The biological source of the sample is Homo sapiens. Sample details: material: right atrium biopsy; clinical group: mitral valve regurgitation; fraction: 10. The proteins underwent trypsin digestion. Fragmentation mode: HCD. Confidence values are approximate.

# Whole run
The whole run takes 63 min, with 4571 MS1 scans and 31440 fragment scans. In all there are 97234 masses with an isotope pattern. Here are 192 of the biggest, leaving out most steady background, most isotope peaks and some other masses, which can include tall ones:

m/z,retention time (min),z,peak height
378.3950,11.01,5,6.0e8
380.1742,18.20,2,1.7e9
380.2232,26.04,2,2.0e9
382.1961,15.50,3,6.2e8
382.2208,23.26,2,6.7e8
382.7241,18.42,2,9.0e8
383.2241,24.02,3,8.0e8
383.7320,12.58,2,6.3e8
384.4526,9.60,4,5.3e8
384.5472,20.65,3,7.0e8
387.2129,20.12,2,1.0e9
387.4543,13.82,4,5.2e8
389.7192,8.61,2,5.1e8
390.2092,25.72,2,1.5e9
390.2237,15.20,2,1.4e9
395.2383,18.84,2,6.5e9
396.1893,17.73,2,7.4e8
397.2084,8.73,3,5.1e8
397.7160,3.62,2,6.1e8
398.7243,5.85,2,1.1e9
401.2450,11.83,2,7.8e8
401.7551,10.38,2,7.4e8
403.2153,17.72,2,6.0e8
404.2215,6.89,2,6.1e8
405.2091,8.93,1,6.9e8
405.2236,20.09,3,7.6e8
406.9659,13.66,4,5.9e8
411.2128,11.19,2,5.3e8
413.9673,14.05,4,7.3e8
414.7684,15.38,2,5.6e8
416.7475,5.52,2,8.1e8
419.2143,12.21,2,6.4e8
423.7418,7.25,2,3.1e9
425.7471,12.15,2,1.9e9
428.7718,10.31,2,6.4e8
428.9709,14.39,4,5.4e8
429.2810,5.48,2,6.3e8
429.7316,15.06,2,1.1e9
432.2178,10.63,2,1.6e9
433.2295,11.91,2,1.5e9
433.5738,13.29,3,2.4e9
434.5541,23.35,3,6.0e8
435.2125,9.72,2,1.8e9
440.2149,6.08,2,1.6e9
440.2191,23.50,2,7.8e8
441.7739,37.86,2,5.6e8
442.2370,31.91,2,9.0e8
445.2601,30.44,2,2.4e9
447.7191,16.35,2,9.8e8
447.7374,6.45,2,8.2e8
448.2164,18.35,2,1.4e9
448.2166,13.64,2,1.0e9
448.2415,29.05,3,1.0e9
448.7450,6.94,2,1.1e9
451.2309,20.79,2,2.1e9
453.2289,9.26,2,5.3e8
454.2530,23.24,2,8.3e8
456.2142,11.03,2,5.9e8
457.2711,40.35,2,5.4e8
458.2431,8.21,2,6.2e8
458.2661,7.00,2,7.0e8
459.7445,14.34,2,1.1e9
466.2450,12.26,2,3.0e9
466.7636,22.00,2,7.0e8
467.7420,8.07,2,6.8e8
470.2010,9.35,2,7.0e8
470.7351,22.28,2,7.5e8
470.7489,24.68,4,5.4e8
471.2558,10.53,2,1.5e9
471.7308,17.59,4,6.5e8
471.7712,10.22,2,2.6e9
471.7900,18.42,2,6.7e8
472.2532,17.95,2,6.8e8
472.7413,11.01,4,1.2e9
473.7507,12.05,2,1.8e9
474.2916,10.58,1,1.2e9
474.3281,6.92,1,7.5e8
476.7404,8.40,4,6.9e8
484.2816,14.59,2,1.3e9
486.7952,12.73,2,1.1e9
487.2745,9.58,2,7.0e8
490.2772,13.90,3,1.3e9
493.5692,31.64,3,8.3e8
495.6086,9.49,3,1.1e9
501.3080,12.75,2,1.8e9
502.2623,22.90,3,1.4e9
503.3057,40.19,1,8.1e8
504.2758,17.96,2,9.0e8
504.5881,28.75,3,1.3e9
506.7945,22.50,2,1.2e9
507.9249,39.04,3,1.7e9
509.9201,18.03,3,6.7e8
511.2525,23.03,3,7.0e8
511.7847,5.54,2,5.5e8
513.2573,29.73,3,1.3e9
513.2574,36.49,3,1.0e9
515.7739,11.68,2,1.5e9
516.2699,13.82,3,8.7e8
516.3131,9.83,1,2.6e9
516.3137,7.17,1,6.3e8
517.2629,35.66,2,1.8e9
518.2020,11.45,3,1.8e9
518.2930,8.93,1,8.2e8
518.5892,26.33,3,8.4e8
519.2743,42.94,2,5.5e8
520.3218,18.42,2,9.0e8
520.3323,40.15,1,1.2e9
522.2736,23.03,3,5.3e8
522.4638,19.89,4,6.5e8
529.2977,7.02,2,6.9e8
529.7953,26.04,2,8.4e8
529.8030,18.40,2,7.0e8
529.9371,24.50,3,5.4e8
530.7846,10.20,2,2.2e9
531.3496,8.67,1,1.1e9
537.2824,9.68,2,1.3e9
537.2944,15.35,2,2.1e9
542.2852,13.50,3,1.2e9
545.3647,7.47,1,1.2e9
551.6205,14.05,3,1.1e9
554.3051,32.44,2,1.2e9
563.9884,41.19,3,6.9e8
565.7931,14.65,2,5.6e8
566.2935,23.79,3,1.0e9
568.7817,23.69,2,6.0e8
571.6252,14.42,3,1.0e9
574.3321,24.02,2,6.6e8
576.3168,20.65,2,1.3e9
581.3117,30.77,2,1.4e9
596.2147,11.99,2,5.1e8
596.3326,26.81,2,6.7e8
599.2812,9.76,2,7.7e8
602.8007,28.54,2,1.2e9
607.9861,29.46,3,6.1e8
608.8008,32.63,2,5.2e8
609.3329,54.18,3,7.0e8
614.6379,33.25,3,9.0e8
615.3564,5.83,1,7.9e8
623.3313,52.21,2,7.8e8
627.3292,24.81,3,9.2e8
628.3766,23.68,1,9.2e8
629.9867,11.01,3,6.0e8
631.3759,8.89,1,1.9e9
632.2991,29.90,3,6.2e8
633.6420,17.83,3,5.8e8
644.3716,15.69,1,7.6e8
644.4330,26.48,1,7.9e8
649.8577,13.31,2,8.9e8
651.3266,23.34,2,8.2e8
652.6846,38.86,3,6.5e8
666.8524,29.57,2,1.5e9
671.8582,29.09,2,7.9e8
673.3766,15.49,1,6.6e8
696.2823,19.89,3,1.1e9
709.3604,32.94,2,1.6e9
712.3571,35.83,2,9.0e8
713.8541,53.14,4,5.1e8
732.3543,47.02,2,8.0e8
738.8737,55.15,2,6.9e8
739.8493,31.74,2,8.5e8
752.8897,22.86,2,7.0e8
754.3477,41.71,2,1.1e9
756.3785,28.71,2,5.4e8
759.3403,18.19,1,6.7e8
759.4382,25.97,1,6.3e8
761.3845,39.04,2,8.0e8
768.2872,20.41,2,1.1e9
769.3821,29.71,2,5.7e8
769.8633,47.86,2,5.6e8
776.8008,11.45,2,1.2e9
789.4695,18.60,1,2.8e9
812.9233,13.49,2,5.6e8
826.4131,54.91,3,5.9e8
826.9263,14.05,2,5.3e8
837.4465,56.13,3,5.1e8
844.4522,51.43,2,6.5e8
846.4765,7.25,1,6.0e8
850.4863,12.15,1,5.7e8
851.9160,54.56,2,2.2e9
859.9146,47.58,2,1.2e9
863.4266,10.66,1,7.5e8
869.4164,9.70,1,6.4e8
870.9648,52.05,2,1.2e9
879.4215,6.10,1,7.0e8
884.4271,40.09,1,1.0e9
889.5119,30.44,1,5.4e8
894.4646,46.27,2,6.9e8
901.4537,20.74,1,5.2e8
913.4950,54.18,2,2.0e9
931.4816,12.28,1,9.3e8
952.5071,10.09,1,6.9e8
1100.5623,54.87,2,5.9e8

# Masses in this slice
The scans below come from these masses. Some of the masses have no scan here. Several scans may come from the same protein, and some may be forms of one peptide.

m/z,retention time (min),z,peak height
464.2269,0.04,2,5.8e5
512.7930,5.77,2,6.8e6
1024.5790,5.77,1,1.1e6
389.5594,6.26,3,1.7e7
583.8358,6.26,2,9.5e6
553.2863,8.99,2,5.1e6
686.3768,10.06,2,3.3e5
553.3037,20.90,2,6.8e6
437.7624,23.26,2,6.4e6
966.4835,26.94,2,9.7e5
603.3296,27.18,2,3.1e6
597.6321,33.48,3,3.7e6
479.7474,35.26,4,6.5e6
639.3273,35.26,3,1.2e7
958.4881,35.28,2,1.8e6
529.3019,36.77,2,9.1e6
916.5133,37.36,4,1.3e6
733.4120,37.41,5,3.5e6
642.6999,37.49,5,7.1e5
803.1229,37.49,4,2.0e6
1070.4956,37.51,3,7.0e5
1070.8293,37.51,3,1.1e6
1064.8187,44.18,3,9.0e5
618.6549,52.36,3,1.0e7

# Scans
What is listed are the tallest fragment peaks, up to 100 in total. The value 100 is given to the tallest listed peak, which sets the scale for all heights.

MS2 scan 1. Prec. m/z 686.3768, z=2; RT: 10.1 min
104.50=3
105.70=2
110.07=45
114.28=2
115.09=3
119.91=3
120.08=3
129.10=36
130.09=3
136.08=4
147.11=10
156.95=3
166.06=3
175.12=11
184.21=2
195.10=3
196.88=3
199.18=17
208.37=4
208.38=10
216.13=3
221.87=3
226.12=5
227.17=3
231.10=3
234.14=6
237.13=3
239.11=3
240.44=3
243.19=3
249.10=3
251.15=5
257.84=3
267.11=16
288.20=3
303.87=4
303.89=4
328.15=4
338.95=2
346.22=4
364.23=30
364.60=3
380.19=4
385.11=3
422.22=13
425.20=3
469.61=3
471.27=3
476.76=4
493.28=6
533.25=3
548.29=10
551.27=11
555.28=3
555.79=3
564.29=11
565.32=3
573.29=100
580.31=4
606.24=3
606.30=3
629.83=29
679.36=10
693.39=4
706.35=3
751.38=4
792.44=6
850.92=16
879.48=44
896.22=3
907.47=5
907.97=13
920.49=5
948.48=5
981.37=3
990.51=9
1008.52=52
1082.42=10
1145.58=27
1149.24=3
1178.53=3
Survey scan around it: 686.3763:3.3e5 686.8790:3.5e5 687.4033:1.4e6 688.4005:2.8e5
Peaks accounted for: 110.07 -> Imm-H, 129.10 -> y1-H2O, 130.09 -> y1-NH3, 147.11 -> y1, 199.18 -> a2, 216.13 -> y2-H2O, 227.17 -> b2, 231.10 -> int. ET, 234.14 -> y2, 239.11 -> int. HE-CO, 249.10 -> int. HE-H2O, 251.15 -> int. LH, 267.11 -> int. HE, 346.22 -> b3-H2O, 364.23 -> b3, 380.19 -> int. LHE, 422.22 -> y4, 493.28 -> b4, 533.25 -> y5-H2O, 551.27 -> y5, 564.29 -> y10-H2O++, 573.29 -> y10++, 580.31 -> b5, 629.83 -> y11++, 679.36 -> y6, 693.39 -> b6, 792.44 -> y7, 879.48 -> y8, 990.51 -> y9-H2O, 1008.52 -> y9, 1145.58 -> y10
Top hit: ILHESIKETSSK [0.99]
From: Girdin (CCDC88A, Q3V6T2)

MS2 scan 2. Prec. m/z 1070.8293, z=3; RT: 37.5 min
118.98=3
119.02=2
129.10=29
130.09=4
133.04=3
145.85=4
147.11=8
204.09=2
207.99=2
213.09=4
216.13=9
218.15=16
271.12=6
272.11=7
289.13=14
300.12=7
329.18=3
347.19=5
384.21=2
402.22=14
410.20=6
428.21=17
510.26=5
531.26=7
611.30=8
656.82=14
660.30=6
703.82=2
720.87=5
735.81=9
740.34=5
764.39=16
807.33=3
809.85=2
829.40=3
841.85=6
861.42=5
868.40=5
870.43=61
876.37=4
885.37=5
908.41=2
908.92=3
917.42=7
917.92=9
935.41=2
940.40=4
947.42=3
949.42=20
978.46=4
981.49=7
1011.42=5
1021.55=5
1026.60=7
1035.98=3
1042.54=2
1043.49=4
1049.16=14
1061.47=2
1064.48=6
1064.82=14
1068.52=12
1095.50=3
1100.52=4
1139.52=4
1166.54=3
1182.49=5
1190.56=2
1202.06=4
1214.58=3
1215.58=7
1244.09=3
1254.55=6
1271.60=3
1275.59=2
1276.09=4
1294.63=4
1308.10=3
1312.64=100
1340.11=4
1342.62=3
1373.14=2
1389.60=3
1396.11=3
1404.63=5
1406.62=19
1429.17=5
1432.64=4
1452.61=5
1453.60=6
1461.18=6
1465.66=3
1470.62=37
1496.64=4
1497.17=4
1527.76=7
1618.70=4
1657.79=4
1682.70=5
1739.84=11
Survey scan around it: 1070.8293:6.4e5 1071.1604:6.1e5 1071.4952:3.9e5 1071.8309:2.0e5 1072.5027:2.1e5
Peaks accounted for: 129.10 -> y1-H2O, 130.09 -> y1-NH3, 133.04 -> a1, 147.11 -> y1, 213.09 -> int. DP, 216.13 -> int. SK, 218.15 -> y2, 271.12 -> b2-H2O, 272.11 -> b2-NH3, 289.13 -> b2, 300.12 -> int. PDS, 329.18 -> y3-H2O, 347.19 -> y3, 384.21 -> b3-H2O, 402.22 -> b3, 428.21 -> int. PDSK, 510.26 -> y4, 531.26 -> b4, 611.30 -> y5, 656.82 -> y11++, 660.30 -> b5, 720.87 -> y12++, 735.81 -> b12++, 740.34 -> y6, 764.39 -> y13++, 807.33 -> b6, 841.85 -> b14++, 861.42 -> y15-H2O++, 868.40 -> y7, 870.43 -> y15++, 876.37 -> b15-H2O++, 885.37 -> b15++, 947.42 -> b8-CH4SO, 949.42 -> b16++, 978.46 -> y17++, 981.49 -> y8, 1011.42 -> b8, 1035.98 -> y18++, 1049.16 -> parent-CH4SO+++, 1064.48 -> parent-H2O+++, 1064.82 -> parent-NH3+++, 1068.52 -> y9, 1139.52 -> b9, 1190.56 -> b10-CH4SO, 1202.06 -> y21++, 1215.58 -> y10, 1254.55 -> b10, 1275.59 -> y22++, 1276.09 -> y22++ 13C, 1294.63 -> y11-H2O, 1308.10 -> y23-CH4SO++, 1312.64 -> y11, 1340.11 -> y23++, 1396.11 -> y24-NH3++, 1404.63 -> y24++, 1406.62 -> b12-CH4SO, 1429.17 -> y25-CH4SO++, 1452.61 -> b12-H2O, 1453.60 -> b12-NH3, 1461.18 -> y25++, 1470.62 -> b12, 1527.76 -> y13, 1618.70 -> b14-CH4SO, 1682.70 -> b14, 1739.84 -> y15
Top hit: C(cam)KLEEM(ox)GFKDTDPDSKPFSLQETYEAK as its M+1 isotope [0.99]
From: Septin-6 (SEPTIN6, Q14141) (or a close relative)

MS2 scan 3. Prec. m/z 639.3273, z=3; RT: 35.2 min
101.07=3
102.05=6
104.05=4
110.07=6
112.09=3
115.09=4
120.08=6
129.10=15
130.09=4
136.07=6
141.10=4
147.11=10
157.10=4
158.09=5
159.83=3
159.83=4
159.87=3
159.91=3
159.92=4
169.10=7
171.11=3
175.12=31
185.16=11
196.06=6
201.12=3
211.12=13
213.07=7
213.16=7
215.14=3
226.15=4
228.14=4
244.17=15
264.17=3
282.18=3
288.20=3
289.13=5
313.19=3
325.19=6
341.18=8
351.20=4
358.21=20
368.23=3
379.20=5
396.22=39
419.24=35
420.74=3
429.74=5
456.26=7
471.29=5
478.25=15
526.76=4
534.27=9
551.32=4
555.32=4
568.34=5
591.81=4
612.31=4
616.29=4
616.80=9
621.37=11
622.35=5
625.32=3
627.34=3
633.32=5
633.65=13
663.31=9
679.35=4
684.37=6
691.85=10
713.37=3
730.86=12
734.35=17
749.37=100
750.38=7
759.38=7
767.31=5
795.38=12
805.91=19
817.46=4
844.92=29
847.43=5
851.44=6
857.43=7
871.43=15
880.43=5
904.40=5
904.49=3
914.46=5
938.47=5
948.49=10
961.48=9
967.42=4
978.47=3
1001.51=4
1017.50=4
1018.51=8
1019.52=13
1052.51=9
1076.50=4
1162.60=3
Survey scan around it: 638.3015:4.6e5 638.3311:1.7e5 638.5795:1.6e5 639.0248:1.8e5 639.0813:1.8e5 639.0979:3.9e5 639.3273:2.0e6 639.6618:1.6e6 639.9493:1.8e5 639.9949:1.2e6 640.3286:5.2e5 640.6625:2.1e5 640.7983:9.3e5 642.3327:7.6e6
Peaks accounted for: 102.05 -> Imm-E, 104.05 -> Imm-M, 112.09 -> Imm-R-NH3, 158.09 -> y1-NH3, 175.12 -> y1, 211.12 -> b2-NH3, 228.14 -> b2, 289.13 -> y2-NH3, 419.24 -> y3, 420.74 -> b7++, 456.26 -> b4, 478.25 -> b8++, 526.76 -> b9-NH3++, 534.27 -> y4, 555.32 -> b5, 591.81 -> b10++, 616.80 -> y10++, 627.34 -> b11++, 633.32 -> parent-H2O+++, 633.65 -> parent-NH3+++, 663.31 -> y5, 684.37 -> b6, 691.85 -> b12++, 730.86 -> y12++, 734.35 -> y6, 749.37 -> b13++, 795.38 -> y13++, 805.91 -> b14++, 844.92 -> y14++, 847.43 -> y7, 871.43 -> b15++, 914.46 -> y15-NH3++, 938.47 -> b8-NH3, 961.48 -> y8, 1052.51 -> b9-NH3, 1076.50 -> y9
Top hit: ARVEVERDNLAEDIMR [0.99]
From: Vimentin (VIM, P08670)
Likely also present: M(ox)RNGYELSPTAAANFTR, 3+, precursor 638.98. Ions: 679.35 -> y6, 767.31 -> b6, 948.49 -> y9, 967.42 -> b8

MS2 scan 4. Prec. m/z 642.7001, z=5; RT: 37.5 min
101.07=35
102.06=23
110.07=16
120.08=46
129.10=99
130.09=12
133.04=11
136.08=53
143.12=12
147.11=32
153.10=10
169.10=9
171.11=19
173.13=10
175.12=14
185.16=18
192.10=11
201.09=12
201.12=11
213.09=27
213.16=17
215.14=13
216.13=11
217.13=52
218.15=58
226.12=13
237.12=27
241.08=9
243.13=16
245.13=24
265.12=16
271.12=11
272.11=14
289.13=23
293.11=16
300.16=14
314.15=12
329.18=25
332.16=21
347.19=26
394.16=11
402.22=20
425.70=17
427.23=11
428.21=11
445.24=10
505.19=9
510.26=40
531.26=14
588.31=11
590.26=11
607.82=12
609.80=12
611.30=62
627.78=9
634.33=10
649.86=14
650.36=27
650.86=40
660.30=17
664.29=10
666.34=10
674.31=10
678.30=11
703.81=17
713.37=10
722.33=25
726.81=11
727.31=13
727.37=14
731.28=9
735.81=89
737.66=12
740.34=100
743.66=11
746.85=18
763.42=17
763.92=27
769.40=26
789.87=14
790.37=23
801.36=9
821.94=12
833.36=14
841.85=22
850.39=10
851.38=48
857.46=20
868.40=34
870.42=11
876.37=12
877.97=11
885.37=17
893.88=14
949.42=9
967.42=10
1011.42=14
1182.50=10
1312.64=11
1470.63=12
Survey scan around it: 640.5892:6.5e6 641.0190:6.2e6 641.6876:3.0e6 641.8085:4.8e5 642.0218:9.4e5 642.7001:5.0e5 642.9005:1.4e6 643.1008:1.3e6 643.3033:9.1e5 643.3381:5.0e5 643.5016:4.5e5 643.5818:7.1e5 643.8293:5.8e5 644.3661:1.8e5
Peaks accounted for: 101.07 -> Imm-Q, 102.06 -> Imm-E, 120.08 -> Imm-F, 129.10 -> y1-H2O, 130.09 -> y1-NH3, 133.04 -> a1, 136.08 -> Imm-Y, 147.11 -> y1, 201.09 -> int. EA, 201.12 -> y2-NH3, 213.09 -> int. DP, 215.14 -> int. LE-CO, 216.13 -> int. SK, 217.13 -> int. PF-CO, 218.15 -> y2, 237.12 -> int. TY-CO, 243.13 -> int. LE, 245.13 -> int. PF, 265.12 -> int. TY, 271.12 -> b2-H2O, 272.11 -> b2-NH3, 289.13 -> b2, 293.11 -> int. YE, 314.15 -> int. PFS-H2O, 329.18 -> y3-H2O, 332.16 -> int. PFS, 347.19 -> y3, 394.16 -> int. ETY, 402.22 -> b3, 425.70 -> y7-H2O++, 428.21 -> int. PDSK, 445.24 -> int. PFSL, 510.26 -> y4, 531.26 -> b4, 611.30 -> y5, 627.78 -> b10++, 660.30 -> b5, 678.30 -> b11++, 722.33 -> y6-H2O, 726.81 -> b12-H2O++, 727.31 -> b12-H2O++ 13C, 735.81 -> b12++, 740.34 -> y6, 743.66 -> b19+++, 841.85 -> b14++, 850.39 -> y7-H2O, 851.38 -> y7-NH3, 868.40 -> y7, 870.42 -> y15++, 876.37 -> b15-H2O++, 885.37 -> b15++, 949.42 -> b16++, 1011.42 -> b8, 1312.64 -> y11, 1470.63 -> b12
Top hit: C(cam)KLEEM(ox)GFKDTDPDSKPFSLQETYEAK [0.99]
From: Septin-6 (SEPTIN6, Q14141) (or a close relative)

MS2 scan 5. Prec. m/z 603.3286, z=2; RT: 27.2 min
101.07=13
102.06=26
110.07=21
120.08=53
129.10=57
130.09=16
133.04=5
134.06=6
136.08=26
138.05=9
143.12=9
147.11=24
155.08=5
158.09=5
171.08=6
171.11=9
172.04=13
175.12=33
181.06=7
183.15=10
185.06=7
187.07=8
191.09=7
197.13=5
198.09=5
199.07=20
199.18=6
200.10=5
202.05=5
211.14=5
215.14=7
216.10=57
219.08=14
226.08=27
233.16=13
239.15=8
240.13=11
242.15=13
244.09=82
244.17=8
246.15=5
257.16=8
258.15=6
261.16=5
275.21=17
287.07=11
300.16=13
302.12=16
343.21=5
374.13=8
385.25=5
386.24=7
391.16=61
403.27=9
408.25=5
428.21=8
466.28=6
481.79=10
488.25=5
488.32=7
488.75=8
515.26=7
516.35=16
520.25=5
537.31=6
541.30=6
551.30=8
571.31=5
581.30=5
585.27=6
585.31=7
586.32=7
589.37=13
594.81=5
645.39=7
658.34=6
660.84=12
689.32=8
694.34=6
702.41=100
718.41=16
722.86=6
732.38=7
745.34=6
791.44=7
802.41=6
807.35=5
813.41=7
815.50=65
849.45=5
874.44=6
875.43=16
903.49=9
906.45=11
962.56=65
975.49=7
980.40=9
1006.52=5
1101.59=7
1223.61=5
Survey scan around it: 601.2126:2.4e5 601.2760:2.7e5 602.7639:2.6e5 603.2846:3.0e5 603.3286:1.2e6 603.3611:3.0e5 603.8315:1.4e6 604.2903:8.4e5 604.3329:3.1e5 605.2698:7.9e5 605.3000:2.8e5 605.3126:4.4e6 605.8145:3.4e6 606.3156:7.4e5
Peaks accounted for: 101.07 -> Imm-Q, 102.06 -> Imm-E, 120.08 -> Imm-F, 129.10 -> y1-H2O, 130.09 -> y1-NH3, 143.12 -> int. LG-CO, 147.11 -> y1, 171.11 -> int. LG, 187.07 -> int. GE, 216.10 -> a2, 226.08 -> b2-H2O, 233.16 -> int. FL-CO, 242.15 -> int. LQ, 244.09 -> b2, 257.16 -> int. QK, 261.16 -> int. FL, 275.21 -> y2, 300.16 -> int. LGE, 374.13 -> b3-NH3, 386.24 -> y3-NH3, 391.16 -> b3, 403.27 -> y3, 408.25 -> y7++, 428.21 -> int. GELQ, 481.79 -> y8++, 516.35 -> y4, 537.31 -> y9-H2O++, 594.81 -> parent-NH3++, 645.39 -> y5, 702.41 -> y6, 815.50 -> y7, 962.56 -> y8
Top hit: NEFLGELQKK [0.99]
From: Septin-6 (SEPTIN6, Q14141) (or a close relative)

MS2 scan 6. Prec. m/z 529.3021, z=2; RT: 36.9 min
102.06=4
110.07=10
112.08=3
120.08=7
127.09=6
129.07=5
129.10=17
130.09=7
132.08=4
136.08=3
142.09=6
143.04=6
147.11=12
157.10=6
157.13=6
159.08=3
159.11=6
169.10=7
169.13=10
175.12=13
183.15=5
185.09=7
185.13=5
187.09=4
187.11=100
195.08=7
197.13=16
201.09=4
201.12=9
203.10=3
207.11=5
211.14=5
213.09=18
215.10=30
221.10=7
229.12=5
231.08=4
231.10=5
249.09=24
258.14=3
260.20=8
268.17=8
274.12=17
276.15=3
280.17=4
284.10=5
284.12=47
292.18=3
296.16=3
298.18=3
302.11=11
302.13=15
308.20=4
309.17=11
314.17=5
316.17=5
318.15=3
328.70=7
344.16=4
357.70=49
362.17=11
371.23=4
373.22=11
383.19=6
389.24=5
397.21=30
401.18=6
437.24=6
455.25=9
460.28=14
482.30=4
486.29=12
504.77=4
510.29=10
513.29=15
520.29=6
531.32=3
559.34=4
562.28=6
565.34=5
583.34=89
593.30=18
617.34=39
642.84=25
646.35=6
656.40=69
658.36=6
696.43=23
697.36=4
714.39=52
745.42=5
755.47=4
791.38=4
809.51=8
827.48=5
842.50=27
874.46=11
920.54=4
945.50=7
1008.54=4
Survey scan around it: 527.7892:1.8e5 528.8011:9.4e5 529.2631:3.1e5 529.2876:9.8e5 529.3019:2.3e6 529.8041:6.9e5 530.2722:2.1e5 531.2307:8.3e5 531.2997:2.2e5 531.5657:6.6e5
Peaks accounted for: 102.06 -> Imm-E, 129.10 -> y1-H2O, 130.09 -> y1-NH3, 147.11 -> y1, 185.09 -> b2-CH4SO, 221.10 -> a2, 231.08 -> b2-H2O, 249.09 -> b2, 258.14 -> y2-H2O, 276.15 -> y2, 292.18 -> y5++, 298.18 -> b3-CH4SO, 344.16 -> b3-H2O, 362.17 -> b3, 371.23 -> y3-H2O, 389.24 -> y3, 486.29 -> y4, 565.34 -> y5-H2O, 583.34 -> y5, 696.43 -> y6, 809.51 -> y7
Top hit: M(ox)TILPPLEK [0.99]
From: Alanine aminotransferase 1 (GPT, P24298)

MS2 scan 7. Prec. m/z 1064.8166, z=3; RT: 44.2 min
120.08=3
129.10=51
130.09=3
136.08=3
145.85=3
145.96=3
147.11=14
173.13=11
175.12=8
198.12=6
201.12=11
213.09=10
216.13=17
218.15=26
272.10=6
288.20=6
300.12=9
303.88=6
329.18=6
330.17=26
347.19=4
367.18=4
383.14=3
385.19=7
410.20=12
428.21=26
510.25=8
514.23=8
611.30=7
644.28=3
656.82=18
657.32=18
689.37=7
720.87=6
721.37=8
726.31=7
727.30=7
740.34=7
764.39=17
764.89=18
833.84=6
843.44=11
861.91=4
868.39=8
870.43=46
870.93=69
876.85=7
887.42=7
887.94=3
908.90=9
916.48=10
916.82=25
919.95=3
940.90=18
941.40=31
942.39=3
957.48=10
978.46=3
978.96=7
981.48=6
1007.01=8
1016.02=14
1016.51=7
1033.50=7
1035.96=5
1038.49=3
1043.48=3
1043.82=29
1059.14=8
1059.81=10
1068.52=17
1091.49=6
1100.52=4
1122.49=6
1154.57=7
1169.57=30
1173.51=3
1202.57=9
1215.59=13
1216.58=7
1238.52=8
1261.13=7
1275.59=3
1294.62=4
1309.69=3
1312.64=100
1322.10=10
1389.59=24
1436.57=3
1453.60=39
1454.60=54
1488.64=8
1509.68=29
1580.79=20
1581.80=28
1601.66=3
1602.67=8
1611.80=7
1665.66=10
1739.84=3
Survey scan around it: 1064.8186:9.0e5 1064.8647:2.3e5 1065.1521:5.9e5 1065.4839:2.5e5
Compared with scan 4, the neutral mass is about 17.04 Da lighter. The peaks in common include scan 4's y2, y3, y4, y5, y6, y7, y11 and y15++. Shifted by that mass, divided by the ion's charge: that scan's b3 to 385.19, b4 to 514.23, b12 to 1453.60, b12++ to 727.30, b15++ to 876.85.
Peaks accounted for: 120.08 -> Imm-F, 129.10 -> y1-H2O, 130.09 -> y1-NH3, 136.08 -> Imm-Y, 147.11 -> y1, 201.12 -> y2-NH3, 218.15 -> y2, 272.10 -> b2, 300.12 -> int. PDS, 329.18 -> y3-H2O, 330.17 -> y3-NH3, 347.19 -> y3, 367.18 -> b3-H2O, 385.19 -> b3, 428.21 -> int. PDSK, 510.25 -> y4, 514.23 -> b4, 611.30 -> y5, 656.82 -> y11++, 657.32 -> y11++ 13C, 720.87 -> y12++, 721.37 -> y12++ 13C, 726.31 -> b6-CH4SO, 727.30 -> b12++, 740.34 -> y6, 764.39 -> y13++, 764.89 -> y13++ 13C, 861.91 -> y15-NH3++, 868.39 -> y7, 870.43 -> y15++, 870.93 -> y15++ 13C, 876.85 -> b15++, 940.90 -> b16++, 941.40 -> b16++ 13C, 978.46 -> y17++, 978.96 -> y17++ 13C, 981.48 -> y8, 1035.96 -> y18++, 1043.48 -> parent-CH4SO+++, 1059.14 -> parent-NH3+++, 1068.52 -> y9, 1122.49 -> b9, 1215.59 -> y10, 1275.59 -> y22++, 1294.62 -> y11-H2O, 1312.64 -> y11, 1389.59 -> b12-CH4SO, 1436.57 -> b12-NH3, 1453.60 -> b12, 1454.60 -> b12 13C, 1665.66 -> b14, 1739.84 -> y15
Top hit: C(pyrocam)KLEEM(ox)GFKDTDPDSKPFSLQETYEAK [0.75]
From: Septin-6 (SEPTIN6, Q14141) (or a close relative), if the peptide is right

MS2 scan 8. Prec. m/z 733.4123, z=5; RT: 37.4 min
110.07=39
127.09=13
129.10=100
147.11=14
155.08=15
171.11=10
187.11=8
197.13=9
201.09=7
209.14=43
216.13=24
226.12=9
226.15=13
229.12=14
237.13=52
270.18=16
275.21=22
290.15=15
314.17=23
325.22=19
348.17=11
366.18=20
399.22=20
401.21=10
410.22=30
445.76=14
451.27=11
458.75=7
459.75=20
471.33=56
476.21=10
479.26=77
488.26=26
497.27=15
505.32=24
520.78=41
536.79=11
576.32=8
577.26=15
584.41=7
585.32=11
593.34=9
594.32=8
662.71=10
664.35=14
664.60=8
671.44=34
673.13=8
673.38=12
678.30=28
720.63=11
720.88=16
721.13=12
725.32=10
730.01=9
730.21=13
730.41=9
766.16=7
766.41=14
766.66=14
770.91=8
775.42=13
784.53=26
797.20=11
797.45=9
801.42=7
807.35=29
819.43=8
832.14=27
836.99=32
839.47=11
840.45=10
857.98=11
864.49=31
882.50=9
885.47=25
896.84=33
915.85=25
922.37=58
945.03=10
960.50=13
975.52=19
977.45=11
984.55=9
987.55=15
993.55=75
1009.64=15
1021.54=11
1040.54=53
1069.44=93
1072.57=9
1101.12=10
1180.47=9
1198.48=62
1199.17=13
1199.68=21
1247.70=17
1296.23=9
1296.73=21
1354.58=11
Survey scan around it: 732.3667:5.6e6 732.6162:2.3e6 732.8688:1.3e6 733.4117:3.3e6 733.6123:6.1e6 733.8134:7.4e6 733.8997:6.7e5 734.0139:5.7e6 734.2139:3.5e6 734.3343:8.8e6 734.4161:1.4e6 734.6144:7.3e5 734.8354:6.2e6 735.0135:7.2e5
Peaks accounted for: 110.07 -> Imm-H, 127.09 -> int. GP-CO, 129.10 -> y1-H2O, 147.11 -> y1, 155.08 -> int. GP, 187.11 -> int. VS, 197.13 -> int. PV, 209.14 -> a2, 216.13 -> int. SK, 226.12 -> int. PQ, 226.15 -> int. PK, 229.12 -> int. VE, 237.13 -> b2, 275.21 -> y2, 325.22 -> int. PVK, 348.17 -> b3-H2O, 366.18 -> b3, 401.21 -> b7-H2O++, 410.22 -> b7++, 451.27 -> a4, 459.75 -> b8++, 471.33 -> y4, 479.26 -> b4, 488.26 -> b9++, 497.27 -> int. PKDVG, 505.32 -> y9++, 536.79 -> b10++, 576.32 -> b5, 584.41 -> y5, 585.32 -> b11++, 594.32 -> int. PKDVGP, 662.71 -> y18+++, 664.35 -> b19+++, 671.44 -> y6, 730.01 -> parent-NH3^5, 730.21 -> parent-NH3^5 13C, 730.41 -> parent-NH3^5 13C2, 766.41 -> b15-H2O++, 775.42 -> b15++, 784.53 -> y7, 801.42 -> b7-H2O, 819.43 -> b7, 832.14 -> y23+++, 836.99 -> y15++, 839.47 -> b16++, 864.49 -> y24+++, 885.47 -> b25+++, 896.84 -> y25+++, 915.85 -> y26+++, 945.03 -> y17++, 960.50 -> b27+++, 975.52 -> b9, 984.55 -> y18-H2O++, 993.55 -> y18++, 1009.64 -> y9, 1072.57 -> b10, 1101.12 -> y20++, 1199.17 -> y22++, 1199.68 -> y22++ 13C, 1247.70 -> y23++, 1296.23 -> y24++, 1296.73 -> y24++ 13C
Top hit: HVEIPKDVGPPPPVSKPSEPRPSPEPQISIPVKK [0.99]
From: Pyruvate dehydrogenase protein X component, mitochondrial (PDHX, O00330)

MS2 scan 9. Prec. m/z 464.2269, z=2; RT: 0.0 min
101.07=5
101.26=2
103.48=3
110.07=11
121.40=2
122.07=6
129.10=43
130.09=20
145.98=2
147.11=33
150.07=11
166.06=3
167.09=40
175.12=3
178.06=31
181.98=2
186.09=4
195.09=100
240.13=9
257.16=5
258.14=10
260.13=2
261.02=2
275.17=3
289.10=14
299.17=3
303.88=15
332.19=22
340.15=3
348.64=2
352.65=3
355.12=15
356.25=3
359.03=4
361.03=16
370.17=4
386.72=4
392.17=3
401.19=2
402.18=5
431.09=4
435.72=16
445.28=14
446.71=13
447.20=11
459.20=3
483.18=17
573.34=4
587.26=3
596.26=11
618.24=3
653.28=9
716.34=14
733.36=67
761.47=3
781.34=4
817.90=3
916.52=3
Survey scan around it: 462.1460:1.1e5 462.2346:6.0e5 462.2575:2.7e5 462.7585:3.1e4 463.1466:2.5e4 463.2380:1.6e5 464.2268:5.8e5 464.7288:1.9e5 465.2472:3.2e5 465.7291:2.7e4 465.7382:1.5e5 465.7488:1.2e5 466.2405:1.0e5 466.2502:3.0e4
Peaks accounted for: 101.07 -> Imm-Q, 110.07 -> Imm-H, 129.10 -> y1-H2O, 130.09 -> y1-NH3, 147.11 -> y1, 167.09 -> a2, 186.09 -> int. GQ, 195.09 -> b2, 257.16 -> y2-H2O, 258.14 -> y2-NH3, 275.17 -> y2, 289.10 -> int. C(cam)Q, 299.17 -> int. QLG, 332.19 -> y3, 355.12 -> b3, 402.18 -> int. C(cam)QL, 435.72 -> y7++, 445.28 -> y4, 459.20 -> int. C(cam)QLG, 483.18 -> b4, 573.34 -> y5, 596.26 -> b5, 653.28 -> b6, 716.34 -> y6-NH3, 733.36 -> y6, 781.34 -> b7
Top hit: GHC(cam)QLGQK [0.99]
From: Complement component C6 (C6, P13671)

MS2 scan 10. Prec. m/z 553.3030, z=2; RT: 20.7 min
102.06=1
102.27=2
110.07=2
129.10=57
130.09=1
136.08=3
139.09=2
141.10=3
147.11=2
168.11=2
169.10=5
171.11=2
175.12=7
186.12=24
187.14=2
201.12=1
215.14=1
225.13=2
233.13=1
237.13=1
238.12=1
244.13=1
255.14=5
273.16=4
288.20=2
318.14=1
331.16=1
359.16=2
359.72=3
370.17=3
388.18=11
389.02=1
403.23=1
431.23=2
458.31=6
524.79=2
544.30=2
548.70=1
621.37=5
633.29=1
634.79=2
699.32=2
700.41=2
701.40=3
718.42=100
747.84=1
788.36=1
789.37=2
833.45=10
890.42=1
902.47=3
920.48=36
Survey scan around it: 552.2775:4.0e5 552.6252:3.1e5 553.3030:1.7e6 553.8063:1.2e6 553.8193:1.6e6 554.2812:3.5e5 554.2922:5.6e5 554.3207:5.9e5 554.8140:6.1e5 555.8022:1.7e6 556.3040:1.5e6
Peaks accounted for: 136.08 -> Imm-Y, 168.11 -> b2-H2O, 169.10 -> b2-NH3, 171.11 -> int. GI, 175.12 -> y1, 186.12 -> b2, 255.14 -> b3-H2O, 273.16 -> b3, 288.20 -> y2, 318.14 -> int. PYG, 331.16 -> int. KSD, 359.72 -> y6++, 370.17 -> b4-H2O, 388.18 -> b4, 431.23 -> int. PYGI, 458.31 -> y4, 524.79 -> y9++, 544.30 -> parent-H2O++, 621.37 -> y5, 701.40 -> y6-NH3, 718.42 -> y6, 833.45 -> y7, 902.47 -> y8-H2O, 920.48 -> y8
Top hit: GKSDPYGIIR [0.99]
From: Extended synaptotagmin-2 (ESYT2, A0FGR8)

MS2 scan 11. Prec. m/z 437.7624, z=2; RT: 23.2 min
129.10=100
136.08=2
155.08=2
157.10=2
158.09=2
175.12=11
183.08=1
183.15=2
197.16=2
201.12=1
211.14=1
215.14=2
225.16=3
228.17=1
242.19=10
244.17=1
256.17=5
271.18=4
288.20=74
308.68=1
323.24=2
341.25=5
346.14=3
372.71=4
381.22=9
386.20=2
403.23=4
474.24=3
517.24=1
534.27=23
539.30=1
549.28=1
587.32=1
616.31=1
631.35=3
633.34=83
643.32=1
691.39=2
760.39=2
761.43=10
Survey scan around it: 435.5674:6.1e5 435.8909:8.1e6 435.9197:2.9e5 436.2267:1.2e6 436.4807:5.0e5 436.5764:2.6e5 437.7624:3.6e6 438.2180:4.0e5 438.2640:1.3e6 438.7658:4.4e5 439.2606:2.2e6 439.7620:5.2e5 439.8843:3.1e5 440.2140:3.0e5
Peaks accounted for: 158.09 -> y1-NH3, 175.12 -> y1, 225.16 -> b2-NH3, 228.17 -> int. KV, 242.19 -> b2, 271.18 -> y2-NH3, 288.20 -> y2, 323.24 -> b3-H2O, 341.25 -> b3, 346.14 -> int. VMD, 372.71 -> y6-NH3++, 381.22 -> y6++, 386.20 -> y3-NH3, 403.23 -> y3, 474.24 -> int. KVMD, 517.24 -> y4-NH3, 534.27 -> y4, 587.32 -> b5, 616.31 -> y5-NH3, 633.34 -> y5, 761.43 -> y6
Top hit: LKVMDLR [0.99]
From: Troponin I, slow skeletal muscle (TNNI1, P19237)

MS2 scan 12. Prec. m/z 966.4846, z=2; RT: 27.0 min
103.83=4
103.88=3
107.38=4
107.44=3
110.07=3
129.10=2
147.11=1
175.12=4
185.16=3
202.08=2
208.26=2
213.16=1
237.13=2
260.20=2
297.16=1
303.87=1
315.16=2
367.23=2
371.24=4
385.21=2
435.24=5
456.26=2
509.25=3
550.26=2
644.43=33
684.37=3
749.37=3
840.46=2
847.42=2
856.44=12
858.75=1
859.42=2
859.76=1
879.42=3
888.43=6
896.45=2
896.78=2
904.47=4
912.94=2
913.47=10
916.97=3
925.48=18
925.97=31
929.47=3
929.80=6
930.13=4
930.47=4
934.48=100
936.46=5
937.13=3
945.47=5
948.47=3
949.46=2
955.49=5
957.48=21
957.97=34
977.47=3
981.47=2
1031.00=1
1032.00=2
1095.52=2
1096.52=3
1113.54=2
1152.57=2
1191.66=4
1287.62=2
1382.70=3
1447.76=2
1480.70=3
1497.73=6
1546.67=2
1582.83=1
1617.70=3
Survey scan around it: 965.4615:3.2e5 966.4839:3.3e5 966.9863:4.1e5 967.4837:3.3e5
Compared with scan 3, this peptide measures about 15.99 Da heavier. The peaks in common include that scan's b4, b6, b13++ and y1. Moved by the same mass, divided by the ion's charge: that scan's b15++ to 879.42, y3 to 435.24, y4 to 550.26, y8 to 977.47.
Peaks accounted for: 175.12 -> y1, 371.24 -> y3-CH4SO, 435.24 -> y3, 456.26 -> b4, 550.26 -> y4, 684.37 -> b6, 749.37 -> b13++, 840.46 -> b7, 879.42 -> b15++, 913.47 -> y8-CH4SO, 934.48 -> parent-CH4SO++, 955.49 -> b8, 957.48 -> parent-H2O++, 957.97 -> parent-NH3++, 977.47 -> y8, 1382.70 -> b12, 1480.70 -> b13-NH3, 1497.73 -> b13
Top hit: ARVEVERDNLAEDIM(ox)R [0.90]
From: Vimentin (VIM, P08670)

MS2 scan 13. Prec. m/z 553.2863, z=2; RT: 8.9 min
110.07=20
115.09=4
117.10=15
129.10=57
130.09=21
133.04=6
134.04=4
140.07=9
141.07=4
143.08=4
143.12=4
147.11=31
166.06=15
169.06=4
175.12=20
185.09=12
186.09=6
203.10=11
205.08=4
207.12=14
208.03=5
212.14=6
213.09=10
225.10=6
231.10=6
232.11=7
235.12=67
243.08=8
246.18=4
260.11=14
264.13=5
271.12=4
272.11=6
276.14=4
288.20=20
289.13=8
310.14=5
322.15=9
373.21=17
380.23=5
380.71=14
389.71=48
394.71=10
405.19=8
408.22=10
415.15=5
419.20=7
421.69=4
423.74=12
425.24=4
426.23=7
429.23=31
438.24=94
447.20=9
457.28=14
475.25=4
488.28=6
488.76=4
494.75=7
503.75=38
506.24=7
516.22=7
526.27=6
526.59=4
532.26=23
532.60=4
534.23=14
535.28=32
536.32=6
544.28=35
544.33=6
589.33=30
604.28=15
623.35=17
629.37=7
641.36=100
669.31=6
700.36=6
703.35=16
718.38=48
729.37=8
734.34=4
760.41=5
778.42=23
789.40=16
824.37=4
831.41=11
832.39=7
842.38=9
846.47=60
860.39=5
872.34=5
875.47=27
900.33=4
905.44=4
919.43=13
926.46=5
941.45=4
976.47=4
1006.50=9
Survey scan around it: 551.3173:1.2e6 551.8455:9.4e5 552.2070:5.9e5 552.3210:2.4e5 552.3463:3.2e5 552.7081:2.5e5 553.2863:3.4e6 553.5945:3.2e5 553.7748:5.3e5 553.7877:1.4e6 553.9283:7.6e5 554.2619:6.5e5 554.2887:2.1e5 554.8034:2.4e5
Peaks accounted for: 110.07 -> Imm-H, 129.10 -> y1-H2O, 130.09 -> y1-NH3, 147.11 -> y1, 203.10 -> a2, 213.09 -> b2-H2O, 231.10 -> b2, 246.18 -> y2, 310.14 -> b3-H2O, 322.15 -> int. PHS, 380.71 -> y8-H2O++, 389.71 -> y8++, 408.22 -> int. PPGGV, 419.20 -> int. PHSP, 421.69 -> b9-H2O++, 429.23 -> y9-H2O++, 438.24 -> y9++, 447.20 -> b4-H2O, 457.28 -> y5, 488.76 -> y10++, 534.23 -> b5-H2O, 544.28 -> parent-H2O++, 623.35 -> y7-H2O, 641.36 -> y7, 760.41 -> y8-H2O, 778.42 -> y8, 832.39 -> a9, 842.38 -> b9-H2O, 860.39 -> b9, 875.47 -> y9, 941.45 -> b10-H2O
Top hit: ETPHSPPGGVK [0.99]
From: CapZ-interacting protein (RCSD1, Q6JBY9)

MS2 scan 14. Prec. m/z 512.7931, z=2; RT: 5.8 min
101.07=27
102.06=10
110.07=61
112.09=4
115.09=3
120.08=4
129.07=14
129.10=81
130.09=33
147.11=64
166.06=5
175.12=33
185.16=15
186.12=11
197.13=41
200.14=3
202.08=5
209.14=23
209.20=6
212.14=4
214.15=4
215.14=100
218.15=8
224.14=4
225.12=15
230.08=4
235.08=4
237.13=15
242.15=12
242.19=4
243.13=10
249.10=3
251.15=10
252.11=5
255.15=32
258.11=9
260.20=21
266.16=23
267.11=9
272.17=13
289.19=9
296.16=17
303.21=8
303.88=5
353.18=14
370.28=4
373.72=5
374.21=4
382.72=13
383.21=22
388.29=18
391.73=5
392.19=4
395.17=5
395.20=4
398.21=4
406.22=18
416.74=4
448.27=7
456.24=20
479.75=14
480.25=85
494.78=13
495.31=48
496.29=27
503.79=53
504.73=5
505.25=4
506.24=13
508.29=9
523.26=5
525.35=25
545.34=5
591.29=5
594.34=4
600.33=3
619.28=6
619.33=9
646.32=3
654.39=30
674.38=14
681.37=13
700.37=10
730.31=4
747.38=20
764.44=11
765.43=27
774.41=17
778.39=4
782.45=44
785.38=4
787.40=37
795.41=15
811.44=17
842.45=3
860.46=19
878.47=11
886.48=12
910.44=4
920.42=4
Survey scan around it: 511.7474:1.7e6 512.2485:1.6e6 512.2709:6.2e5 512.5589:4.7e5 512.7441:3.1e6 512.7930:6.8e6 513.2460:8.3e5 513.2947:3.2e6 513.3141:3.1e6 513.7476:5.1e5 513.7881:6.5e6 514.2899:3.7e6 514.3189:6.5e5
Peaks accounted for: 101.07 -> Imm-Q, 102.06 -> a1, 110.07 -> Imm-H, 129.10 -> y1-H2O, 130.09 -> y1-NH3, 147.11 -> y1, 214.15 -> int. IQ-CO, 215.14 -> a2, 225.12 -> b2-H2O, 242.15 -> int. IQ, 242.19 -> y2-H2O, 243.13 -> b2, 249.10 -> int. EH-H2O, 258.11 -> int. QE, 260.20 -> y2, 266.16 -> int. HK, 267.11 -> int. EH, 353.18 -> b3-H2O, 370.28 -> y3-H2O, 382.72 -> y6-H2O++, 383.21 -> y6-NH3++, 388.29 -> y3, 391.73 -> y6++, 395.17 -> int. QEH, 395.20 -> int. EHK, 448.27 -> y7++, 503.79 -> parent-H2O++, 508.29 -> int. EHKI, 523.26 -> int. QEHK, 525.35 -> y4, 619.28 -> b5-H2O, 654.39 -> y5, 747.38 -> b6-H2O, 764.44 -> y6-H2O, 765.43 -> y6-NH3, 782.45 -> y6, 860.46 -> b7-H2O, 878.47 -> b7
Top hit: EIQEHKIK [0.99]
From: Septin-7 (SEPTIN7, Q16181)

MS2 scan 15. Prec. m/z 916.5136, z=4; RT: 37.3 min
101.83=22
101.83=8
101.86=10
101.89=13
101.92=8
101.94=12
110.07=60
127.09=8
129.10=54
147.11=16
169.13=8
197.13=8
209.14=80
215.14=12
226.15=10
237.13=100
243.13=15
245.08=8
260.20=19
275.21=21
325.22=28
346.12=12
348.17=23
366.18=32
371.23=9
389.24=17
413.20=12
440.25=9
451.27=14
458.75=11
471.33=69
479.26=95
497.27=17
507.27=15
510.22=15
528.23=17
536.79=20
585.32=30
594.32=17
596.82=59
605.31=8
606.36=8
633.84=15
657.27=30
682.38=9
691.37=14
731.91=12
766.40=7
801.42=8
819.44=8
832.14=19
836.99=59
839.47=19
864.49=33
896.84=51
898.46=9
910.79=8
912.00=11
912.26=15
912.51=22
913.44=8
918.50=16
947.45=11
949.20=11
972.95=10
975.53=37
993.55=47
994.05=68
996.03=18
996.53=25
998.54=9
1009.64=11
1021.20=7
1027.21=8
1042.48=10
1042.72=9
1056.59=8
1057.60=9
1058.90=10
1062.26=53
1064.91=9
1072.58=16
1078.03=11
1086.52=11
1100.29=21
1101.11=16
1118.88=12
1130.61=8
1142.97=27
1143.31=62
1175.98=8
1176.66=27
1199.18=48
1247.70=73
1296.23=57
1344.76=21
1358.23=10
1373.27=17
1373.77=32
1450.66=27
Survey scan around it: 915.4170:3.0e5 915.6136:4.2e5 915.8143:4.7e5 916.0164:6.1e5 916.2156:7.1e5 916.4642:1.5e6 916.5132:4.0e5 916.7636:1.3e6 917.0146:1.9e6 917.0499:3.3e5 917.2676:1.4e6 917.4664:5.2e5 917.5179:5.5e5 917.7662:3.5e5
The same neutral mass as scan 8, at another charge and at about the same time. The peaks in common include scan 8's y15++, y18++, y22++, y23++, y23+++, y24++, y24+++ and y25+++.
Peaks accounted for: 110.07 -> Imm-H, 129.10 -> y1-H2O, 147.11 -> y1, 169.13 -> int. PV-CO, 197.13 -> int. PV, 209.14 -> a2, 215.14 -> int. EI-CO, 226.15 -> int. PK, 237.13 -> b2, 243.13 -> int. EI, 275.21 -> y2, 325.22 -> int. PVK, 348.17 -> b3-H2O, 366.18 -> b3, 440.25 -> int. PKDV, 451.27 -> a4, 471.33 -> y4, 479.26 -> b4, 497.27 -> int. PKDVG, 536.79 -> b10++, 585.32 -> b11++, 594.32 -> int. PKDVGP, 606.36 -> int. PPPVSK, 633.84 -> b12++, 682.38 -> b13++, 731.91 -> b14++, 801.42 -> b7-H2O, 819.44 -> b7, 832.14 -> y23+++, 836.99 -> y15++, 839.47 -> b16++, 864.49 -> y24+++, 896.84 -> y25+++, 912.00 -> parent-H2O++++, 912.26 -> parent-NH3++++, 912.51 -> parent-NH3++++ 13C, 918.50 -> b8, 975.53 -> b9, 993.55 -> y18++, 994.05 -> y18++ 13C, 996.03 -> b19++, 996.53 -> b19++ 13C, 1009.64 -> y9, 1027.21 -> b29+++, 1057.60 -> y19++, 1062.26 -> y30+++, 1064.91 -> b30+++, 1072.58 -> b10, 1142.97 -> y32+++, 1143.31 -> y32+++ 13C, 1199.18 -> y22++, 1247.70 -> y23++, 1296.23 -> y24++, 1344.76 -> y25++, 1373.27 -> y26++, 1373.77 -> y26++ 13C
Top hit: HVEIPKDVGPPPPVSKPSEPRPSPEPQISIPVKK [0.99]
From: Pyruvate dehydrogenase protein X component, mitochondrial (PDHX, O00330)

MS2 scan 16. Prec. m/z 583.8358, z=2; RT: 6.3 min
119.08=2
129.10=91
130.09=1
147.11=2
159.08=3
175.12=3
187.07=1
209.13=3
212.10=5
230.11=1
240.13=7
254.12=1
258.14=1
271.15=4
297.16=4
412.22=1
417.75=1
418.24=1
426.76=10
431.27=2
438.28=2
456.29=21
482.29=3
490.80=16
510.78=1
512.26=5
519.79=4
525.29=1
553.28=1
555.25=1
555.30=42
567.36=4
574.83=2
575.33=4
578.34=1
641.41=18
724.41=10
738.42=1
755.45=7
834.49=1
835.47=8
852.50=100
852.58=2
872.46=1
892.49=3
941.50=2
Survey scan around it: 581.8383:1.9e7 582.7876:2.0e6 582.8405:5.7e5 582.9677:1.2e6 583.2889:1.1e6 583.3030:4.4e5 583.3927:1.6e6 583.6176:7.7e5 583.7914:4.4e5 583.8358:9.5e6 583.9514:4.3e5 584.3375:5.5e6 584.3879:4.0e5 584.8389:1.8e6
Peaks accounted for: 129.10 -> y1-H2O, 130.09 -> y1-NH3, 147.11 -> y1, 159.08 -> a2, 187.07 -> b2, 212.10 -> int. PN, 258.14 -> y2-NH3, 297.16 -> b3-H2O, 412.22 -> b4, 418.24 -> y7-NH3++, 426.76 -> y7++, 431.27 -> y3, 482.29 -> y8-NH3++, 490.80 -> y8++, 510.78 -> b9++, 574.83 -> parent-H2O++, 575.33 -> parent-NH3++, 578.34 -> int. PNPLR, 641.41 -> y5, 738.42 -> y6-NH3, 755.45 -> y6, 835.47 -> y7-NH3, 852.50 -> y7, 892.49 -> b8
Top hit: GEKPNPLRQK [0.99]
From: Platelet-activating factor acetylhydrolase IB subunit alpha2 (PAFAH1B2, P68402)

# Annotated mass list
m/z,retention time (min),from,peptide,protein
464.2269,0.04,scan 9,GHC(cam)QLGQK,C6
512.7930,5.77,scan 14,EIQEHKIK,SEPTIN7
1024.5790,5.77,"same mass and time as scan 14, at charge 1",EIQEHKIK,SEPTIN7
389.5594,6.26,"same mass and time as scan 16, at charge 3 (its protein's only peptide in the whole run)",GEKPNPLRQK,PAFAH1B2 (rests on one peptide)
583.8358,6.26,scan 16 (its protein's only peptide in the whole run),GEKPNPLRQK,PAFAH1B2 (rests on one peptide)
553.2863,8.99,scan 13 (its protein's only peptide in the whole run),ETPHSPPGGVK,RCSD1 (rests on one peptide)
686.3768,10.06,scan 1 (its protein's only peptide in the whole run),ILHESIKETSSK,CCDC88A (rests on one peptide)
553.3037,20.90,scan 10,GKSDPYGIIR,ESYT2
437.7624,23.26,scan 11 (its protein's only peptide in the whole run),LKVMDLR,TNNI1 (rests on one peptide)
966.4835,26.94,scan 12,ARVEVERDNLAEDIM(ox)R,VIM
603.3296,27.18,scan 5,NEFLGELQKK,SEPTIN6 (or a close relative)
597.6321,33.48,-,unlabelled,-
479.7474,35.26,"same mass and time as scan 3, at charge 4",ARVEVERDNLAEDIMR,VIM
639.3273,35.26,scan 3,ARVEVERDNLAEDIMR,VIM
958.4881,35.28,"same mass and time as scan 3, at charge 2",ARVEVERDNLAEDIMR,VIM
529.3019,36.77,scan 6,M(ox)TILPPLEK,GPT
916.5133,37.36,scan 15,HVEIPKDVGPPPPVSKPSEPRPSPEPQISIPVKK,PDHX
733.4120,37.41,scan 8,HVEIPKDVGPPPPVSKPSEPRPSPEPQISIPVKK,PDHX
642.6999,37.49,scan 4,C(cam)KLEEM(ox)GFKDTDPDSKPFSLQETYEAK,SEPTIN6 (or a close relative)
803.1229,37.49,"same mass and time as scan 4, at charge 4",C(cam)KLEEM(ox)GFKDTDPDSKPFSLQETYEAK,SEPTIN6 (or a close relative)
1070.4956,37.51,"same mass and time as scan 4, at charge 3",C(cam)KLEEM(ox)GFKDTDPDSKPFSLQETYEAK,SEPTIN6 (or a close relative)
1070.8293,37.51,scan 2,C(cam)KLEEM(ox)GFKDTDPDSKPFSLQETYEAK as its M+1 isotope,SEPTIN6 (or a close relative)
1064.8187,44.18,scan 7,C(pyrocam)KLEEM(ox)GFKDTDPDSKPFSLQETYEAK (uncertain),"SEPTIN6 (or a close relative), if the peptide is right"
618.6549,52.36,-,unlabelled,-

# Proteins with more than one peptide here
- Scans 2, 4 and 5: 2 peptides of Septin-6 (SEPTIN6, Q14141). These scans cover residues 301-327 and 329-338 of its 434 residues. Each could also come from a close relative. Scan 7 may belong here too.